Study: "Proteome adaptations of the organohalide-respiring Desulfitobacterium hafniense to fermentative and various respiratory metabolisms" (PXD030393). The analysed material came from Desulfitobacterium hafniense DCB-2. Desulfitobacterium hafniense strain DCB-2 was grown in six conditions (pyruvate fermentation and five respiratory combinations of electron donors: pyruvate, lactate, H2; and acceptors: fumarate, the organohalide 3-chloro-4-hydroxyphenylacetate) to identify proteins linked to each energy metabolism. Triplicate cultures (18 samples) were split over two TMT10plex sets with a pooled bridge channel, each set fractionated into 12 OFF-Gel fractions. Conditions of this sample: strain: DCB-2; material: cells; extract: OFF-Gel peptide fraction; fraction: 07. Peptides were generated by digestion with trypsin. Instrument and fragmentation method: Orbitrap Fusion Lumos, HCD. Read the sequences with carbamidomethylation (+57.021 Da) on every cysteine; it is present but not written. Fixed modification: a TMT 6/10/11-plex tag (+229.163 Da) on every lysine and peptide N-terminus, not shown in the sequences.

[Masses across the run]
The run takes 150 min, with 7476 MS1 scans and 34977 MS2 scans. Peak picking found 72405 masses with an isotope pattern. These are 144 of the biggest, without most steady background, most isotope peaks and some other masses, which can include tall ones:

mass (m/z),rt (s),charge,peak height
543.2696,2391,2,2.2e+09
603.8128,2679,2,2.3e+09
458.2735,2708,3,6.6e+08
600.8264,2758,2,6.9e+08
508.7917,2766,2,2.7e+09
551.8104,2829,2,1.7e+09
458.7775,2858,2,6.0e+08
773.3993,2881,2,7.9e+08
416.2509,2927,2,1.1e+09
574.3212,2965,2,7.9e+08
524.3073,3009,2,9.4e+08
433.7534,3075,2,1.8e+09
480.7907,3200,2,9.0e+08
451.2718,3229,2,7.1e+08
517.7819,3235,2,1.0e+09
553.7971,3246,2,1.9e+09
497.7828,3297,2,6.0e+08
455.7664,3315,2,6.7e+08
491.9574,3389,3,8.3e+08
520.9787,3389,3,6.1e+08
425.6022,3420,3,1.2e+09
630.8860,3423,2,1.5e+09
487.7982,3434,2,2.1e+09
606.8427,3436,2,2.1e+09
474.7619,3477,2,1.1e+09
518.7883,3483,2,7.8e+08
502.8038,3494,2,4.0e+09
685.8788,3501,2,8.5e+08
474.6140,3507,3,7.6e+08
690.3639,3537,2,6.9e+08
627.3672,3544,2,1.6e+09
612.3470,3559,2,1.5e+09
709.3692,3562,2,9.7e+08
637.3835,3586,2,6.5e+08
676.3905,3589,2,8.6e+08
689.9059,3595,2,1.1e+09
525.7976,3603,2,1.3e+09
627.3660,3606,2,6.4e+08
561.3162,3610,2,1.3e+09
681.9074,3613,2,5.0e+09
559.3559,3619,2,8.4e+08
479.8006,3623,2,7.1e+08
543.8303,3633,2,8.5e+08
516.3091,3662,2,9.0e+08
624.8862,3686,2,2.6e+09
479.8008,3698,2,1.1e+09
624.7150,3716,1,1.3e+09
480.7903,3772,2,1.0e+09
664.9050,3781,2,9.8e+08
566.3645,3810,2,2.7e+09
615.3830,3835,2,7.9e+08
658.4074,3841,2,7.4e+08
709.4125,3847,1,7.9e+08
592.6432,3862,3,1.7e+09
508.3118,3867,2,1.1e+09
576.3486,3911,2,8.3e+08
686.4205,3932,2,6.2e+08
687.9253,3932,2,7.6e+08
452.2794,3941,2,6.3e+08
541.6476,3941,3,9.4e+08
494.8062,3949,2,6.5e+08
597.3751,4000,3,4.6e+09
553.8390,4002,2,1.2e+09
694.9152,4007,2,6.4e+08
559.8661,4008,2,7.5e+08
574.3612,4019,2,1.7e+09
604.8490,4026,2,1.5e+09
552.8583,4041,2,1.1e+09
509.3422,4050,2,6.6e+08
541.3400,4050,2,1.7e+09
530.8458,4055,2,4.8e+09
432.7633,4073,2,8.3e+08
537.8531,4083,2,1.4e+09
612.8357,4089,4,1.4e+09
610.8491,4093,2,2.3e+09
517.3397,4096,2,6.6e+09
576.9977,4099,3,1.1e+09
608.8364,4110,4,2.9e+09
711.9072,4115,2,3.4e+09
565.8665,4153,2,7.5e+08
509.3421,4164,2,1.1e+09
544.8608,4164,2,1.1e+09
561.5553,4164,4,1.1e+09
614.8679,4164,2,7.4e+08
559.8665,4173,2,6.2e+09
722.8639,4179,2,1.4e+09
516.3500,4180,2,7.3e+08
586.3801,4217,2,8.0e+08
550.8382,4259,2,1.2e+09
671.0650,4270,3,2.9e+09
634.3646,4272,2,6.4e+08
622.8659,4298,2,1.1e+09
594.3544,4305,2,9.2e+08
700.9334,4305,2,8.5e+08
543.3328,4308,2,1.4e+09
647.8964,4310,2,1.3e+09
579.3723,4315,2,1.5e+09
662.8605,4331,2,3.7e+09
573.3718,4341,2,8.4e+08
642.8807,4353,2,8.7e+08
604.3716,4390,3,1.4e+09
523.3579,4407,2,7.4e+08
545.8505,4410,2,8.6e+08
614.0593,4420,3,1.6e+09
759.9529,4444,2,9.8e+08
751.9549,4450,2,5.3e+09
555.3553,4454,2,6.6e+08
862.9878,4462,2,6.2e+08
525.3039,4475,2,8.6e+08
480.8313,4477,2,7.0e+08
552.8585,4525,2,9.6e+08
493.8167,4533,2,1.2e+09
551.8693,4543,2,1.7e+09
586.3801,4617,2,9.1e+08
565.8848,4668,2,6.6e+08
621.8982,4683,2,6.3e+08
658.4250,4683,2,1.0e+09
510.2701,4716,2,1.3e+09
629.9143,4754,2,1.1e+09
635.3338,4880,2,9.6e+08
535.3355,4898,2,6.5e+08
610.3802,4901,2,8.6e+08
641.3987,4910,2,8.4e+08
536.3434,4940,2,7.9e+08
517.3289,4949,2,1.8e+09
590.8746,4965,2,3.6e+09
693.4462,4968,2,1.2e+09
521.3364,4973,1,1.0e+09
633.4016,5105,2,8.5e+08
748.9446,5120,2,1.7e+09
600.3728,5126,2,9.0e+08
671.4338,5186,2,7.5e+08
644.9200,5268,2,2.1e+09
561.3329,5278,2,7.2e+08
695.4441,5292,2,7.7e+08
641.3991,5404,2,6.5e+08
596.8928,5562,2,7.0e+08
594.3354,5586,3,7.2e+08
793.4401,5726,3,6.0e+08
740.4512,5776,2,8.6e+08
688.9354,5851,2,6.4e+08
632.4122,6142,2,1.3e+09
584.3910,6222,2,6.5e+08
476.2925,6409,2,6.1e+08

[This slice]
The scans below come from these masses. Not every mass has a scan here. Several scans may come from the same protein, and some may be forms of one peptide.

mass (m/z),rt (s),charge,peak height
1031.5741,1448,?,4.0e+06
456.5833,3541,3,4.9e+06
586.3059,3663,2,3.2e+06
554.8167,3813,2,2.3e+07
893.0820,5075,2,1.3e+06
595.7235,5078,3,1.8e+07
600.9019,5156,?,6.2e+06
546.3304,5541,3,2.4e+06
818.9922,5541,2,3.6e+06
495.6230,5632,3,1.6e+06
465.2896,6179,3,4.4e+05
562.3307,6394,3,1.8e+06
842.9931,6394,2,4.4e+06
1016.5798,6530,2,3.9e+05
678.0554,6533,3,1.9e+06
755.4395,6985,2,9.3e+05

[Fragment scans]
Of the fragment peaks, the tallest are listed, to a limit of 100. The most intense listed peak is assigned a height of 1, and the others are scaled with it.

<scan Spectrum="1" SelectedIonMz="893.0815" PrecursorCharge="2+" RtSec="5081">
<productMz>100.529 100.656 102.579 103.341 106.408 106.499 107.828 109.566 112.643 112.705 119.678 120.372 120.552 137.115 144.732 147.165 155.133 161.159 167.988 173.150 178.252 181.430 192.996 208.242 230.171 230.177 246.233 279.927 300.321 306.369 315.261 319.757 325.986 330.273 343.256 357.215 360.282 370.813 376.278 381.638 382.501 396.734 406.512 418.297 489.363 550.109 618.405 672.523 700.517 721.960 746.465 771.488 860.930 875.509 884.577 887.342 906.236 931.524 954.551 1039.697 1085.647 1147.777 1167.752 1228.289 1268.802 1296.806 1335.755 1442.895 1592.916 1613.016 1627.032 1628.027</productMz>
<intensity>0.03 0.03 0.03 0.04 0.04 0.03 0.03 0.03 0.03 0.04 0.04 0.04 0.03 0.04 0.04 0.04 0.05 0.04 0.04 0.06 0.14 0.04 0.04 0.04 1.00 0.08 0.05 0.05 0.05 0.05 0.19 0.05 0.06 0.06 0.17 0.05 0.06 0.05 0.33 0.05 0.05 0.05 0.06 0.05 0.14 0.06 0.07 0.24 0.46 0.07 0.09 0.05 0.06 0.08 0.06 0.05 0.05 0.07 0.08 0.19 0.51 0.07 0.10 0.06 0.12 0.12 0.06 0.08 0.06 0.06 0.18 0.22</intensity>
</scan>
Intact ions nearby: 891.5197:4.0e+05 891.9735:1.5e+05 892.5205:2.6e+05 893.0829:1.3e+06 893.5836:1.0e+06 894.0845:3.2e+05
Likeliest peptide: LKPLEQELK
Confidence: 99%
Protein: Uncharacterized protein (Dhaf_1738, B8FPX0)
Interpreted peaks: whole tag at 230.171, y7+ at 1085.647, b2+ at 700.517, y1+ at 376.278, a2+ at 672.523, b5+ at 1039.697, a1+ at 315.261, b1+ at 343.256, y2+ at 489.363, a7+ at 1268.802, b7+ at 1296.806, b6+ at 1167.752, y4+ at 746.465, y8+ at 1442.895, y5+ at 875.509, y3+ at 618.405, y8++ at 721.960

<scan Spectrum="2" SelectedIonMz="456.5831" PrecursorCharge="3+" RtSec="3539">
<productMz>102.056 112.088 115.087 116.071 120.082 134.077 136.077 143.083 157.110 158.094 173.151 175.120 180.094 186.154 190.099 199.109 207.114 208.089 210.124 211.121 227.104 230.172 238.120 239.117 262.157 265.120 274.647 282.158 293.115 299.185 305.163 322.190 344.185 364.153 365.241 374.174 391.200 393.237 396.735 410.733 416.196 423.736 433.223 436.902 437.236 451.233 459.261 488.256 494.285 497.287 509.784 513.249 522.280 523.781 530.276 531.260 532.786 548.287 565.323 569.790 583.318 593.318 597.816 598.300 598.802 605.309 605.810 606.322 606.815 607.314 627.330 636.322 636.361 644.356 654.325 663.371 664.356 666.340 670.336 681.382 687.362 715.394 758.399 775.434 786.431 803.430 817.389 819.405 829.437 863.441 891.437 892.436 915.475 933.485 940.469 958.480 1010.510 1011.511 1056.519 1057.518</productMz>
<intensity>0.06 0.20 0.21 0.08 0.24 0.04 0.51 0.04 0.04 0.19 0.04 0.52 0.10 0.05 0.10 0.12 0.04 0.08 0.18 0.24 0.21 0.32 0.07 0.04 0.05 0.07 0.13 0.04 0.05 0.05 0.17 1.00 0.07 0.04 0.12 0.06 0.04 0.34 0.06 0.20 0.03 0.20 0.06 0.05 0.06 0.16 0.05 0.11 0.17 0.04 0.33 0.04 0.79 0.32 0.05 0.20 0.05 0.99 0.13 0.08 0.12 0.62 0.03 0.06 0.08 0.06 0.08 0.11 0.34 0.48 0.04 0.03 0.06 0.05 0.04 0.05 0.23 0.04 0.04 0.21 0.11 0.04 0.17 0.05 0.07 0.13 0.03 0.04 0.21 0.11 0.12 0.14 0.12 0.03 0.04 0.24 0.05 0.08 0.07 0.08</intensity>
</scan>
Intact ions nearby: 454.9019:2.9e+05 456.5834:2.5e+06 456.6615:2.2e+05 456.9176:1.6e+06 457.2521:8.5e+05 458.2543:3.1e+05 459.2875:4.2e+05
Likeliest peptide: YEAARPEFR
Confidence: 99%
Protein: Hydrogenase, Fe-only (Dhaf_2037, B8FRF9)
Interpreted peaks: y2+ at 322.190, y4+ at 548.287, b2+ at 522.280, b3+ at 593.318, y1+ at 175.120, immonium Y at 136.077, b1+ at 393.237, whole tag at 230.172, b7++ at 523.781, y8-NH3+ at 958.480, immonium F at 120.082, b4+ at 664.356, y7-NH3+ at 829.437, internal-PE at 227.104, internal-AA-CO at 115.087, immonium R-NH3 at 112.088, y7++ at 423.736, y4-NH3+ at 531.260, b5++ at 410.733, y1-NH3+ at 158.094, y6-NH3+ at 758.399, a2+ at 494.285, y2-NH3+ at 305.163, y3+ at 451.233, y4++ at 274.647, b5-NH3+ at 803.430, a3+ at 565.323, a1+ at 365.241, internal-PE-CO at 199.109, y8++ at 488.256, y5-NH3+ at 687.362, y5-NH3++ at 344.185, internal-PEF at 374.174, immonium E at 102.056, y3-H2O+ at 433.223, a4+ at 636.361, internal-AAR at 299.185, y4-H2O+ at 530.276, y6+ at 775.434, b6++ at 459.261, y1-H2O+ at 157.110, internal-AA at 143.083

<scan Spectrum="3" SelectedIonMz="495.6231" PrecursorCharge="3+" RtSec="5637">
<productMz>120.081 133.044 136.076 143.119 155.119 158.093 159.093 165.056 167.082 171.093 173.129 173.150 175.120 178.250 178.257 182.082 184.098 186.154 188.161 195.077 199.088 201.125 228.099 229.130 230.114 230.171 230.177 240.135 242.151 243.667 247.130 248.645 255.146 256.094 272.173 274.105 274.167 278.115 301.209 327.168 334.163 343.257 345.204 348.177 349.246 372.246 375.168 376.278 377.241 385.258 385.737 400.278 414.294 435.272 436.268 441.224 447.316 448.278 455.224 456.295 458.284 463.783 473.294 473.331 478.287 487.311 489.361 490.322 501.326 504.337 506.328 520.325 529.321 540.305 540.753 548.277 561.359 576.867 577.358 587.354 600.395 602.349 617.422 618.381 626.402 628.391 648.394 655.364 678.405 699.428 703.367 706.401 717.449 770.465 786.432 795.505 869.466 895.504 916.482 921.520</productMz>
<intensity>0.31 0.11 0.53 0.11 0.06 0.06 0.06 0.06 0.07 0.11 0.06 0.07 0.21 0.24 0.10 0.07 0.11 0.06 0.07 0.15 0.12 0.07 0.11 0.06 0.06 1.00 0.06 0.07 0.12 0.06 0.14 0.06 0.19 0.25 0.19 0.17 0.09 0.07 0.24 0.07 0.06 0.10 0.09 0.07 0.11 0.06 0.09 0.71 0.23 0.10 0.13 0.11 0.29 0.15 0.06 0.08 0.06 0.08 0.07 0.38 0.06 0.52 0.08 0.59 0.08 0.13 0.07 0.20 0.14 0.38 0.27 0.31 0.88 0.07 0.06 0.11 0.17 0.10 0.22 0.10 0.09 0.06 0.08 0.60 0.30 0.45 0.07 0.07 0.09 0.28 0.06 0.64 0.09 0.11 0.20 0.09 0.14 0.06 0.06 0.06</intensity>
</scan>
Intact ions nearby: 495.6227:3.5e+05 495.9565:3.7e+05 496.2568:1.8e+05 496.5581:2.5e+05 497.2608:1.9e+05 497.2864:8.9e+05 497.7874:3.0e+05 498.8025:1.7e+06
Likeliest peptide: GIEVACGLALPR
Confidence: 99%
Protein: Uncharacterized protein (Dhaf_1738, B8FPX0)
Interpreted peaks: whole tag at 230.171, b3+ at 529.321, b4+ at 628.391, y4+ at 456.295, y6+ at 626.402, b5+ at 699.428, y1+ at 175.120, y7+ at 786.432, y2-NH3+ at 255.146, y2+ at 272.173, a3+ at 501.326, internal-GLA at 242.151, immonium C(cam) at 133.044, b2+ at 400.278, y3+ at 385.258, a4+ at 600.395, y1-NH3+ at 158.093, b7+ at 916.482
Further peaks fit a co-eluting peptide: AIYEYLQK/3 at m/z 495.96, with y1+ at 376.278, b2+ at 414.294, y2+ at 504.337, b3+ at 577.358, y3+ at 617.422, b4+ at 706.401, b5+ at 869.466

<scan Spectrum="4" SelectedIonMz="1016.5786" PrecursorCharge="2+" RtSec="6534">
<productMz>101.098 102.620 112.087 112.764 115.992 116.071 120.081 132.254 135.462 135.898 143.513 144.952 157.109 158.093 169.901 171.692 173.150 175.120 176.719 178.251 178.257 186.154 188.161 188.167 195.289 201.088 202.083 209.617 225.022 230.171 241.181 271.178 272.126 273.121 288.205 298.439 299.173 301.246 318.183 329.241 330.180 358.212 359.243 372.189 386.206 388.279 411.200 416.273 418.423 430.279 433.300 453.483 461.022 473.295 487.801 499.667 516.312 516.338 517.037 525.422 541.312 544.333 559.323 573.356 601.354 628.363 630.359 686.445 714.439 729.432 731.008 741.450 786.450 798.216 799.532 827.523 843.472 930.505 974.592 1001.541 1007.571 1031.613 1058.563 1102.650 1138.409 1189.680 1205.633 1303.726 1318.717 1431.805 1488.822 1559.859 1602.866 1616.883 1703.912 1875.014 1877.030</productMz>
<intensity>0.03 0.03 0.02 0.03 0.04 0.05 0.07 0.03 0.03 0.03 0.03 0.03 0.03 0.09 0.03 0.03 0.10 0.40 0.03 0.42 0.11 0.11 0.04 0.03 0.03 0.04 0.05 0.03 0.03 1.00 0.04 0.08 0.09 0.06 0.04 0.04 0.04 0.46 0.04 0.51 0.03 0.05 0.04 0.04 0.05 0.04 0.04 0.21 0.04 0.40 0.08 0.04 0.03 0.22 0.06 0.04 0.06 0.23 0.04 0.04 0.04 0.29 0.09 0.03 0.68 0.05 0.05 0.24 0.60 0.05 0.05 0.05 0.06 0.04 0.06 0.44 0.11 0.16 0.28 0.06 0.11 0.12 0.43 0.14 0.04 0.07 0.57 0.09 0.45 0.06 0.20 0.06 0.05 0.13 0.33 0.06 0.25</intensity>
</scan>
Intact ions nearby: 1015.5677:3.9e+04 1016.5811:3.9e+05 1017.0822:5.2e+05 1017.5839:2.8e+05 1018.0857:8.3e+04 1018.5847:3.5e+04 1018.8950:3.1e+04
Likeliest peptide: VSGAGILFGASGGVAEAALR
Confidence: 99%
Protein: Hydrogenase, Fe-only (Dhaf_2037, B8FRF9)
Interpreted peaks: whole tag at 230.171, b5+ at 601.354, b6+ at 714.439, y13+ at 1205.633, b1+ at 329.241, a1+ at 301.246, y14+ at 1318.717, b7+ at 827.523, y12+ at 1058.563, y4+ at 430.279, y1+ at 175.120, y19+ at 1703.912, b4+ at 544.333, b8+ at 974.592, a6+ at 686.445, a4+ at 516.338, b3+ at 473.295, b2+ at 416.273, y16+ at 1488.822, y10+ at 930.505, b10+ at 1102.650, y18+ at 1616.883, b9+ at 1031.613, y9+ at 843.472, prec-H2O++ at 1007.571, y1-NH3+ at 158.093, b13+ at 1303.726, internal-AEA at 272.126, y5+ at 559.323, y2-NH3+ at 271.178, immonium F at 120.081, b11+ at 1189.680, internal-SGAG at 273.121, y17+ at 1559.859, y11+ at 1001.541, y8+ at 786.450, a7+ at 799.532, y15+ at 1431.805, b16+ at 1602.866, y7+ at 729.432, y6+ at 630.359, internal-SGG at 202.083, y3+ at 359.243, a2+ at 388.279, y2+ at 288.205, internal-LFG at 318.183, internal-AE at 201.088, internal-GAGI at 299.173, y5-H2O+ at 541.312, a5+ at 573.356, y1-H2O+ at 157.109, immonium R-NH3 at 112.087

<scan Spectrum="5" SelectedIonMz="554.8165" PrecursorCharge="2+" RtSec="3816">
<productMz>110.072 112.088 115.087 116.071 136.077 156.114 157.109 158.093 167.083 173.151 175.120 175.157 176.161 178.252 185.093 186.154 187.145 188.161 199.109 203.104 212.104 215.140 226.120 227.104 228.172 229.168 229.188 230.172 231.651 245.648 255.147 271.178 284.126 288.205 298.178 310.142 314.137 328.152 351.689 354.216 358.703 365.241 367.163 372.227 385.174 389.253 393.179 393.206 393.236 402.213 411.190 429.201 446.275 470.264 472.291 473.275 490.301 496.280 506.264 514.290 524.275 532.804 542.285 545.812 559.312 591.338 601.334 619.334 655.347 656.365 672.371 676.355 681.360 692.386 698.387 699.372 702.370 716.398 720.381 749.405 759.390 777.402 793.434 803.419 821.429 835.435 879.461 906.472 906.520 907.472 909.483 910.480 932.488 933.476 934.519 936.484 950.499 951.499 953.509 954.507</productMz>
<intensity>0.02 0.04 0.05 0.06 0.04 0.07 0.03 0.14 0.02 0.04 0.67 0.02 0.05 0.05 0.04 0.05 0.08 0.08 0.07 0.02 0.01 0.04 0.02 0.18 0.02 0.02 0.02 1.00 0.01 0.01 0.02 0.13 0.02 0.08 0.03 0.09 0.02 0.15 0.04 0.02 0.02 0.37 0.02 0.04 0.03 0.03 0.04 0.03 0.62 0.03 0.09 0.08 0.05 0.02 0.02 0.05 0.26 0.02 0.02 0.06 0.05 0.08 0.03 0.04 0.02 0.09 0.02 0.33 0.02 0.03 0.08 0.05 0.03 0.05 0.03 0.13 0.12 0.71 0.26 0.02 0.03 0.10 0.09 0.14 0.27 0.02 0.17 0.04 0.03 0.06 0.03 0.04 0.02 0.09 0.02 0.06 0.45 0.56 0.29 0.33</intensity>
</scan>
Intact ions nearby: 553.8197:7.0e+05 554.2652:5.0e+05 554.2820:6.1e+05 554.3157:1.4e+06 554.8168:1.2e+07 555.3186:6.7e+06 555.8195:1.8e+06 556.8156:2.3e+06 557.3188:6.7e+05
Likeliest peptide: YPETTLR
Confidence: 98%
Protein: Putative tRNA (cytidine(34)-2'-O)-methyltransferase (Dhaf_2405, B8FTJ9)
Interpreted peaks: whole tag at 230.172, y6+ at 716.398, y1+ at 175.120, b1+ at 393.236, a1+ at 365.241, b3+ at 619.334, b5+ at 821.429, y4+ at 490.301, b4+ at 720.381, internal-PE at 227.104, internal-PET at 328.152, y1-NH3+ at 158.093, b5-H2O+ at 803.419, y2-NH3+ at 271.178, y6-NH3+ at 699.372, b4-H2O+ at 702.370, a5+ at 793.434, internal-PET-H2O at 310.142, a3+ at 591.338, internal-PETT at 429.201, internal-TL-CO at 187.145, y2+ at 288.205, internal-PE-CO at 199.109, a4+ at 692.386, y4-NH3+ at 473.275, prec-H2O++ at 545.812, internal-TL at 215.140, y3-NH3+ at 372.227, immonium Y at 136.077, internal-TT-H2O at 185.093, immonium R-NH3 at 112.088, y3+ at 389.253, internal-PETTL at 542.285, y6-H2O+ at 698.387, a6+ at 906.520, y1-H2O+ at 157.109, internal-TT at 203.104, y4-H2O+ at 472.291, y6++ at 358.703, b6+ at 934.519, y5-H2O+ at 601.334

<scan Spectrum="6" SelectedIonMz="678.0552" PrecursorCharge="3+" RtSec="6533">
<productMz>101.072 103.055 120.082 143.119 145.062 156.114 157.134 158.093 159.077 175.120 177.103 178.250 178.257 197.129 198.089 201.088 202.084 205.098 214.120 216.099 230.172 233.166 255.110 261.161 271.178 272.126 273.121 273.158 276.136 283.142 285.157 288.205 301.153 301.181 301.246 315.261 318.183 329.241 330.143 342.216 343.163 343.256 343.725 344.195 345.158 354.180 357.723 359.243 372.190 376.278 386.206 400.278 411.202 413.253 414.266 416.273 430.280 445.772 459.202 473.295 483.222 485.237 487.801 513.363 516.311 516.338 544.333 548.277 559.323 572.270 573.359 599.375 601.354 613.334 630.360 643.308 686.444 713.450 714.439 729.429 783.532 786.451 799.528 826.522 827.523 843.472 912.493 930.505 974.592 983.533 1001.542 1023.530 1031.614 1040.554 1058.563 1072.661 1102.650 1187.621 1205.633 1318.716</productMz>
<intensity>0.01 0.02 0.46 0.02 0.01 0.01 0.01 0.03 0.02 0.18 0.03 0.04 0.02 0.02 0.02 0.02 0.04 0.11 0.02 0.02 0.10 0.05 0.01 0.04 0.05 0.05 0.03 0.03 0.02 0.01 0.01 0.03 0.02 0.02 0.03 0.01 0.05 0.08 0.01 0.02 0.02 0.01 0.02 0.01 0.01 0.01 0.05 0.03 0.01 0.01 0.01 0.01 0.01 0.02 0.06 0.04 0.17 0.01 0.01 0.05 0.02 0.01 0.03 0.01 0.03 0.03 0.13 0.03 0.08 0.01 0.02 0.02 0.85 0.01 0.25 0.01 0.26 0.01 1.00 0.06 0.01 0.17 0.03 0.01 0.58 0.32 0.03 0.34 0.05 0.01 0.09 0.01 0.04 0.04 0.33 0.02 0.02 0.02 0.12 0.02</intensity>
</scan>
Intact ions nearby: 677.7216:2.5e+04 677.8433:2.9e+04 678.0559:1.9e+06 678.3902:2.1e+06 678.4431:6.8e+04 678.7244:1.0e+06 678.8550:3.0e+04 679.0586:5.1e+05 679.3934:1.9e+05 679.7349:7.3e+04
Same neutral mass as scan 4, at another charge and at about the same time. The peaks in common include scan 4's y7+, y8+, y9+, y10+, y11+, y12+, y13+ and y14+.
Likeliest peptide: VSGAGILFGASGGVAEAALR
Confidence: 99%
Protein: Hydrogenase, Fe-only (Dhaf_2037, B8FRF9)
Interpreted peaks: b6+ at 714.439, b5+ at 601.354, b7+ at 827.523, immonium F at 120.082, y10+ at 930.505, y12+ at 1058.563, y9+ at 843.472, a6+ at 686.444, y6+ at 630.360, y1+ at 175.120, y8+ at 786.451, y4+ at 430.280, b4+ at 544.333, y13+ at 1205.633, internal-FG at 205.098, whole tag at 230.172, y11+ at 1001.542, y5+ at 559.323, b1+ at 329.241, y7+ at 729.429, y2-NH3+ at 271.178, b3+ at 473.295, b8+ at 974.592, internal-LFG at 318.183, internal-AEA at 272.126, internal-LF-CO at 233.166, internal-LF at 261.161, b9+ at 1031.614, internal-SGG at 202.084, y12-H2O+ at 1040.554, b2+ at 416.273, y3+ at 359.243, a1+ at 301.246, y2+ at 288.205, a4+ at 516.338, a7+ at 799.528, y10-H2O+ at 912.493, y1-NH3+ at 158.093, internal-FG-CO at 177.103, internal-SGAG at 273.121, a5+ at 573.359, internal-AE at 201.088, y3-NH3+ at 342.216, internal-SGA at 216.099, internal-FGA at 276.136, internal-AEAA at 343.163, y4-NH3+ at 413.253, b10+ at 1102.650, y13-H2O+ at 1187.621, internal-SGGV at 301.153, y14+ at 1318.716, internal-GGV at 214.120, internal-SGA-H2O at 198.089, internal-AS at 159.077, internal-SG at 145.062, y11-H2O+ at 983.533, y6-NH3+ at 613.334, internal-GGVA at 285.157

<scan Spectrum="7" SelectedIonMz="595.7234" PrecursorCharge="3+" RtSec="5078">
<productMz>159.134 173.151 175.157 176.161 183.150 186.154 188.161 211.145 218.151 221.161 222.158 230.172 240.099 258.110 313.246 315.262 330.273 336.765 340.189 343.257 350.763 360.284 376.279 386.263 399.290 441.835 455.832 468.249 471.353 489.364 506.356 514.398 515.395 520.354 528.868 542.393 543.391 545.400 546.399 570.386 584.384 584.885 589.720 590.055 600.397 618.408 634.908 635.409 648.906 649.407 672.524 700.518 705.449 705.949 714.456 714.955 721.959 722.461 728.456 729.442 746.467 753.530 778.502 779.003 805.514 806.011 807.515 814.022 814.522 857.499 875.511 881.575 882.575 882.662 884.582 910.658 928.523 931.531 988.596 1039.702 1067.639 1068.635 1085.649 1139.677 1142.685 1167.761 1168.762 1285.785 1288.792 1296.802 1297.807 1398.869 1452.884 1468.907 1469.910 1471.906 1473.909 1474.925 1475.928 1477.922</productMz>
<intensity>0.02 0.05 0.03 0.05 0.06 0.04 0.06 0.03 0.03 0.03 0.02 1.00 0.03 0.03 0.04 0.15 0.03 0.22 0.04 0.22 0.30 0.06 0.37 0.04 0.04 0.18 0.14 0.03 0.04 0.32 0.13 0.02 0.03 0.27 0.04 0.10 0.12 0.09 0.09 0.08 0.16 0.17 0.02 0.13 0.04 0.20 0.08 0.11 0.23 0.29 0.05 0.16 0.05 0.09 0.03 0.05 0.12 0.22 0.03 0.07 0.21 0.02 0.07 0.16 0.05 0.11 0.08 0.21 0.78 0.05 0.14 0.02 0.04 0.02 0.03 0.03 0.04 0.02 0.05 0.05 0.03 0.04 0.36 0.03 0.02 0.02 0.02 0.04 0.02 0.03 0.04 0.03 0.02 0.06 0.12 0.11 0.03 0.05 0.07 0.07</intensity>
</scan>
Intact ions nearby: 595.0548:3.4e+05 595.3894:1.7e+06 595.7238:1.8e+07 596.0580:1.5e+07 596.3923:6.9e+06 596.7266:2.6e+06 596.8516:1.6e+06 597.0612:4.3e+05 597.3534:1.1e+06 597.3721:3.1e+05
The same neutral mass as scan 1, in a different charge state and at about the same time. Recurring here: that scan's b7+, y1+, y2+, y3+, y4+, y5+, y7+ and y8++.
Likeliest peptide: LKPLEQELK
Confidence: 99%
Protein: Uncharacterized protein (Dhaf_1738, B8FPX0)
Interpreted peaks: whole tag at 230.172, y1+ at 376.279, y7+ at 1085.649, y2+ at 489.364, b2++ at 350.763, b7++ isotope at 649.407, b5++ at 520.354, b7++ at 648.906, b1+ at 343.257, y4+ at 746.467, y3+ at 618.408, b6++ isotope at 584.885, b6++ at 584.384, b2+ at 700.518, a1+ at 315.262, y5+ at 875.511, b4++ at 455.832, prec-NH3+++ at 590.055, y8++ at 721.959, b8++ isotope at 705.949, y4-NH3+ at 729.442, b8++ at 705.449, y6+ at 988.596, b5+ at 1039.702, a2+ at 672.524, y5-H2O+ at 857.499, b7+ isotope at 1297.807, y2-H2O+ at 471.353, y3-H2O+ at 600.397, b3++ at 399.290, y7-H2O+ isotope at 1068.635, internal-PLE at 340.189, y7-H2O+ at 1067.639, y4-H2O+ at 728.456, b7+ at 1296.802, b4+ at 910.658, internal-PLEQ at 468.249, b6+ isotope at 1168.762, b6+ at 1167.761, a4+ at 882.662, prec-H2O+++ at 589.720

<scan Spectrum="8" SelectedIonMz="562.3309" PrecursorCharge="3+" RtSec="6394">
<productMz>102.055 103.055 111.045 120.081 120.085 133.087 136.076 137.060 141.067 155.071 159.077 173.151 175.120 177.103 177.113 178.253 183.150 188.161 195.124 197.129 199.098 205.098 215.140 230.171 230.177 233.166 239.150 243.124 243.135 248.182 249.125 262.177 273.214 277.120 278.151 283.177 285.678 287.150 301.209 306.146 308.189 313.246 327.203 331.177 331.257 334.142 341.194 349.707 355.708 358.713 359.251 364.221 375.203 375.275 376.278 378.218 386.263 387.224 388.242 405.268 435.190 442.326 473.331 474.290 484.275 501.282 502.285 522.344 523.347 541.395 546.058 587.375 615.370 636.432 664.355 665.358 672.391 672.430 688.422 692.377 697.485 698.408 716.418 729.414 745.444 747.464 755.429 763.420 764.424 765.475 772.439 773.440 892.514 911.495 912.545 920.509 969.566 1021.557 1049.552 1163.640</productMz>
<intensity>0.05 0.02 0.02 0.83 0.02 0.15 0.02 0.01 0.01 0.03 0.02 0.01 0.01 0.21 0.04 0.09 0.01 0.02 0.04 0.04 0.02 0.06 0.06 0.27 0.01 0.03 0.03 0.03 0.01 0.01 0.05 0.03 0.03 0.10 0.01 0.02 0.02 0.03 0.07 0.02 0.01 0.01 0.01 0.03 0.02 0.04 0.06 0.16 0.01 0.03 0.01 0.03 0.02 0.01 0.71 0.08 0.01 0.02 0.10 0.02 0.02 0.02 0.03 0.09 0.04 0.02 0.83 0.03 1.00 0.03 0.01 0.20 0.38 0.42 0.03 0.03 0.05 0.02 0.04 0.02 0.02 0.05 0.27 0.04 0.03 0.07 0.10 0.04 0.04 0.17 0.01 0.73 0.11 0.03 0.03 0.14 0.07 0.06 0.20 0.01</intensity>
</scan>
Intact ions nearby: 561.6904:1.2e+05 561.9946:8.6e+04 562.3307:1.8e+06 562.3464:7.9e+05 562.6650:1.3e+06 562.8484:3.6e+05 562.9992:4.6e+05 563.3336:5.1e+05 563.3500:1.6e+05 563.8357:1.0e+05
Likeliest peptide: ASNITGFELFK
Confidence: 99%
Protein: Transcriptional regulator, Crp/Fnr family (Dhaf_2762, B8FWH5)
Interpreted peaks: y2+ at 523.347, immonium F at 120.081, b3+ at 502.285, b6+ at 773.440, y1+ at 376.278, y3+ at 636.432, b4+ at 615.370, b5+ at 716.418, whole tag at 230.171, internal-GF-CO at 177.103, a4+ at 587.375, b8+ at 1049.552, y4+ at 765.475, b7+ at 920.509, a7+ at 892.514, b2+ at 388.242, internal-FE at 277.120, b6-H2O+ at 755.429, a3+ at 474.290, y4-H2O+ at 747.464, y6+ at 969.566, b1+ at 301.209, internal-GF at 205.098, internal-IT at 215.140, a8+ at 1021.557, internal-FE-CO at 249.125, immonium E at 102.055, b5-H2O+ at 698.408, internal-GFE at 334.142, internal-IT-H2O at 197.129, b3-H2O+ at 484.275, a5+ at 688.422, y2++ at 262.177, a6+ at 745.444, a1+ at 273.214, y5+ at 912.545, internal-TG at 159.077, internal-TGFE at 435.190, internal-TGF at 306.146, y1-NH3+ at 359.251, internal-TG-H2O at 141.067, internal-EL at 243.135

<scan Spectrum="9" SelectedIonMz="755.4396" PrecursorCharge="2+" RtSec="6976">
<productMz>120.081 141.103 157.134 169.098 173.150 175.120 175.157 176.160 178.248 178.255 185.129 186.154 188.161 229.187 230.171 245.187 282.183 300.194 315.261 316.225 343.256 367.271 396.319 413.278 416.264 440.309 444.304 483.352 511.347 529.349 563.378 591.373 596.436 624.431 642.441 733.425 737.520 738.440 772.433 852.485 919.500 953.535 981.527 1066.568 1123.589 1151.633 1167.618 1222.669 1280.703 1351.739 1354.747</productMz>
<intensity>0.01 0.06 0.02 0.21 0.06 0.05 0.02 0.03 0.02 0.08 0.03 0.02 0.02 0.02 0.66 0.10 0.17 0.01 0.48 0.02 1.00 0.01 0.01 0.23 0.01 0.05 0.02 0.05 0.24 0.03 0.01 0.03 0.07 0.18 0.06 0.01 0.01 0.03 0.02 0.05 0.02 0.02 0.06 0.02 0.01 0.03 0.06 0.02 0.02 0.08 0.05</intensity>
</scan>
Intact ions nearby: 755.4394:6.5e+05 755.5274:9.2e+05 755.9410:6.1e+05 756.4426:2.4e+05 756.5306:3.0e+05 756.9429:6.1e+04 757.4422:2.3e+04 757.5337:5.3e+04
Likeliest peptide: LTFFNELGAIR
Confidence: 99%
Protein: Transcriptional regulator, CdaR (Dhaf_0484, B8FU02)
Interpreted peaks: b1+ at 343.256, whole tag at 230.171, a1+ at 315.261, y10+ at 1167.618, b6+ at 981.527, y1+ at 175.120, b5+ at 852.485, y5+ at 529.349, b4+ at 738.440, b3+ at 591.373, internal-AI at 185.129, b8+ at 1151.633, b9+ at 1222.669, y9+ at 1066.568, y8+ at 919.500, internal-AI-CO at 157.134, b2+ at 444.304, a6+ at 953.535, y7+ at 772.433, immonium F at 120.081, y4+ at 416.264, a3+ at 563.378

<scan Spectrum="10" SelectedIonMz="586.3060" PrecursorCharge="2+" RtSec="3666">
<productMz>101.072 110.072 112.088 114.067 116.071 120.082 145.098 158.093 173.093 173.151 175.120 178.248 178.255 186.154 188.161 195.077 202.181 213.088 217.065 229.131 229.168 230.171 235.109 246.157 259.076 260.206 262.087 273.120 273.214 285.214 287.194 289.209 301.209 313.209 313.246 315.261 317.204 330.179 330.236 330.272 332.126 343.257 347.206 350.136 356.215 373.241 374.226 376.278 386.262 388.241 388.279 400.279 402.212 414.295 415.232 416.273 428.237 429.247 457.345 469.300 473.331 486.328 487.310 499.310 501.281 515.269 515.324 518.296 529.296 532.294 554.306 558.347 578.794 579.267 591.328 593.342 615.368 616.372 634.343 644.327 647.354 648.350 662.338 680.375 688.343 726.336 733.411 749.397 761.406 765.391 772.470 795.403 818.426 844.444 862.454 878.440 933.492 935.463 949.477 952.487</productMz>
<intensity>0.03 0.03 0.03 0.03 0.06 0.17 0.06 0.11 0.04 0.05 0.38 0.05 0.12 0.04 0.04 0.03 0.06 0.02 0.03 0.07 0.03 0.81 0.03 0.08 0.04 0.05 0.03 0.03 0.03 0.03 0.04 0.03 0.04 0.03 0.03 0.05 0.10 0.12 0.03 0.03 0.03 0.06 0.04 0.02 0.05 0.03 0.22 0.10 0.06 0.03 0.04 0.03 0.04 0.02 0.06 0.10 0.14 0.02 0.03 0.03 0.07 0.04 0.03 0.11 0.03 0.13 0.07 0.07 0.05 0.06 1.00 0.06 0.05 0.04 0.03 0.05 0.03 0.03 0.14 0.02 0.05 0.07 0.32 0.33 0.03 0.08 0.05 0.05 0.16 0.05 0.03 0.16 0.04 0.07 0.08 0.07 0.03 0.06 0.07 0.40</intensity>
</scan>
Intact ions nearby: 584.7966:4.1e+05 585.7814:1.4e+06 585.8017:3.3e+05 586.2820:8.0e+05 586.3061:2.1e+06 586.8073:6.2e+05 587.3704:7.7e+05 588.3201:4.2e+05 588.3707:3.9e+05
Likeliest peptide: M(ox)DSFVTAR
Confidence: 99%
Protein: Hydrogenase, Fe-only (Dhaf_2037, B8FRF9)
Interpreted peaks: prec-CH4SO++ at 554.306, whole tag at 230.171, y1+ at 175.120, y6+ at 680.375, b4-CH4SO+ at 662.338, immonium F at 120.082, b5-CH4SO+ at 761.406, y7+ at 795.403, b2-CH4SO+ at 428.237, b3-CH4SO+ at 515.269, y3-NH3+ at 330.179, y1-NH3+ at 158.093, b6-CH4SO+ at 862.454, b4+ at 726.336, y2+ at 246.157, y2-NH3+ at 229.131, y5+ at 593.342, y3+ at 347.206, b3+ at 579.267, b7-CH4SO+ at 933.492, immonium R-NH3 at 112.088, y4-NH3+ at 429.247

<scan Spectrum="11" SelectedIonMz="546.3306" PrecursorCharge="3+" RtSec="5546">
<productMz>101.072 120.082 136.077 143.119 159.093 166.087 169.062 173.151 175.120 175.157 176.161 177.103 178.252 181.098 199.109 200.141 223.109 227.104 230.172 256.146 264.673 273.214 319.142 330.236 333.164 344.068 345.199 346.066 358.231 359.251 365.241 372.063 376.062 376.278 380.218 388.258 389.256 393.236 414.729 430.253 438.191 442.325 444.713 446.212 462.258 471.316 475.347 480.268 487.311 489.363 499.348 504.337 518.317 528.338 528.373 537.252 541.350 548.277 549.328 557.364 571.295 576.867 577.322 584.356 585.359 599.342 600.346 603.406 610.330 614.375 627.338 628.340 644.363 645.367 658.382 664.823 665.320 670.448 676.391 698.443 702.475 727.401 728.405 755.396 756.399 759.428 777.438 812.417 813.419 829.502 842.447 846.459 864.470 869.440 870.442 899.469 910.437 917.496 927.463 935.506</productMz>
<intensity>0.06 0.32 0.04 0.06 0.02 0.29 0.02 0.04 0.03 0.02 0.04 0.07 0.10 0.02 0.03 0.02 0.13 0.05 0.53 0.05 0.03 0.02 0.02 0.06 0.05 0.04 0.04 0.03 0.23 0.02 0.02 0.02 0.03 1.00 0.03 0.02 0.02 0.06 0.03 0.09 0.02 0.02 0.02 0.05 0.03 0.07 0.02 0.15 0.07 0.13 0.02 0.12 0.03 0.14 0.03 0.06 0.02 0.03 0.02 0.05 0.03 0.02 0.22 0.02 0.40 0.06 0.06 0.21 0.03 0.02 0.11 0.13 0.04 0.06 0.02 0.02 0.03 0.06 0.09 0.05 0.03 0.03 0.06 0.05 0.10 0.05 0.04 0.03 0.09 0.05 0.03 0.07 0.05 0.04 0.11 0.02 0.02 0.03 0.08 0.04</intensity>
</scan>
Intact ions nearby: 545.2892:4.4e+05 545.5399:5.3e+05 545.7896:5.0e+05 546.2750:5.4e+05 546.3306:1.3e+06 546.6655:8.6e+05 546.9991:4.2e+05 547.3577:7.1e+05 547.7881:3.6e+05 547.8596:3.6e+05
Likeliest peptide: AEFVTSAVNIK
Confidence: 99%
Protein: Probable GTP-binding protein EngB (engB, B8FVH0)
Interpreted peaks: y1+ at 376.278, whole tag at 230.172, immonium F at 120.082, b3+ at 577.322, y3+ at 603.406, y2+ at 489.363, b2+ at 430.253, b4+ at 676.391, b6-H2O+ at 846.459, b5-H2O+ at 759.428, b6+ at 864.470, b7+ at 935.506, b5+ at 777.438, y4+ at 702.475, b7-H2O+ at 917.496, y1-NH3+ at 359.251, b4-H2O+ at 658.382, a1+ at 273.214, a3+ at 549.328

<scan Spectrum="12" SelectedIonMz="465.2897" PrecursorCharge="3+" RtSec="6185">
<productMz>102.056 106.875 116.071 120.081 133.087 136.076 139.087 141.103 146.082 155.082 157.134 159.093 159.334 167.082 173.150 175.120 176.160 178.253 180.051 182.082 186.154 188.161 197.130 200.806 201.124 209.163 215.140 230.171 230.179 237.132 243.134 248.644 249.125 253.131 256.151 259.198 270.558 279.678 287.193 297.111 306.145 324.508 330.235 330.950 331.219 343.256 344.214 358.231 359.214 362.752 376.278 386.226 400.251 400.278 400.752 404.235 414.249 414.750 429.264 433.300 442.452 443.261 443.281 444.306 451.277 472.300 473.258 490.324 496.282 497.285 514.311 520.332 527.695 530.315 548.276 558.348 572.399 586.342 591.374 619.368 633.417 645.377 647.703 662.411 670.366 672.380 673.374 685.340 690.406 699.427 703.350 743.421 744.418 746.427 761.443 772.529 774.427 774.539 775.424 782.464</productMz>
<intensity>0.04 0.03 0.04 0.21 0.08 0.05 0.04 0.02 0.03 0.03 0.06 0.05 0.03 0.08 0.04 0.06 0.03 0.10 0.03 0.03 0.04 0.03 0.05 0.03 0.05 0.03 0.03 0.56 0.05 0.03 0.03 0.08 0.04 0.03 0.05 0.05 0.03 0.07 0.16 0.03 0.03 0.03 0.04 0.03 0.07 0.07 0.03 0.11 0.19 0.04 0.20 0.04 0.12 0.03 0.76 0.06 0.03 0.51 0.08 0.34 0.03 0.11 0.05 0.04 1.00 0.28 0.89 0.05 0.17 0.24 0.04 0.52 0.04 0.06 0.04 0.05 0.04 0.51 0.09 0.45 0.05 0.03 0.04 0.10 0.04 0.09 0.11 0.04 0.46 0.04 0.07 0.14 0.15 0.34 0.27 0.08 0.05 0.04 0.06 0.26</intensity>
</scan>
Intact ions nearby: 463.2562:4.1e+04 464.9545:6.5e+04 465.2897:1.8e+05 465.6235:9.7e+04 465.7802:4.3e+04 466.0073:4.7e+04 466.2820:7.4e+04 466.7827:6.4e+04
Likeliest peptide: ELFAALSGK
Confidence: 99%
Protein: Hydrogenase, Fe-only (Dhaf_2037, B8FRF9)
Interpreted peaks: whole tag at 230.171, y3+ at 520.332, b4+ at 690.406, b3+ at 619.368, y2+ at 433.300, b2+ at 472.300, b5+ at 761.443, immonium F at 120.081, y1+ at 376.278, b1+ at 359.214, a4+ at 662.411, a3+ at 591.374, a1+ at 331.219, y4+ at 633.417, a2+ at 444.306, immonium E at 102.056, y5-NH3++ at 344.214

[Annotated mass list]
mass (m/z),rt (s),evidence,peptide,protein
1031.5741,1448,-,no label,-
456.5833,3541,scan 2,YEAARPEFR,"Hydrogenase, Fe-only (B8FRF9)"
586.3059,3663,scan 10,M(ox)DSFVTAR,"Hydrogenase, Fe-only (B8FRF9)"
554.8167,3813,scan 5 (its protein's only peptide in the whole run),YPETTLR,Putative tRNA (cytidine(34)-2'-O)-methyltransferase (B8FTJ9) (rests on one peptide)
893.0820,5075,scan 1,LKPLEQELK,Uncharacterized protein (B8FPX0)
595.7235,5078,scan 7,LKPLEQELK,Uncharacterized protein (B8FPX0)
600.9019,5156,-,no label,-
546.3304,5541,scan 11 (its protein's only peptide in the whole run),AEFVTSAVNIK,engB (rests on one peptide)
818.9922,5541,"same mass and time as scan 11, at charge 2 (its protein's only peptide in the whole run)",AEFVTSAVNIK,engB (rests on one peptide)
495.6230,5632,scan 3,GIEVACGLALPR,Uncharacterized protein (B8FPX0)
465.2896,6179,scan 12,ELFAALSGK,"Hydrogenase, Fe-only (B8FRF9)"
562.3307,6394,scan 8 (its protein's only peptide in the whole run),ASNITGFELFK,"Transcriptional regulator, Crp/Fnr family (B8FWH5) (rests on one peptide)"
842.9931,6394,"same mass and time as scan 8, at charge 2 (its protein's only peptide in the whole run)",ASNITGFELFK,"Transcriptional regulator, Crp/Fnr family (B8FWH5) (rests on one peptide)"
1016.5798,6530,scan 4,VSGAGILFGASGGVAEAALR,"Hydrogenase, Fe-only (B8FRF9)"
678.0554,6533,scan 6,VSGAGILFGASGGVAEAALR,"Hydrogenase, Fe-only (B8FRF9)"
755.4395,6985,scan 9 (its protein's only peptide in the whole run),LTFFNELGAIR,"Transcriptional regulator, CdaR (B8FU02) (rests on one peptide)"

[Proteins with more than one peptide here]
- Scans 1, 3 and 7: 2 peptides of Uncharacterized protein (Dhaf_1738, B8FPX0). These scans cover residues 38-46 and 85-96 of its 105 residues.
- Scans 2, 4, 6, 10 and 12: 4 peptides of Hydrogenase, Fe-only (Dhaf_2037, B8FRF9). These scans cover residues 841-849, 891-910, 1090-1098 and 1104-1111 of its 1150 residues.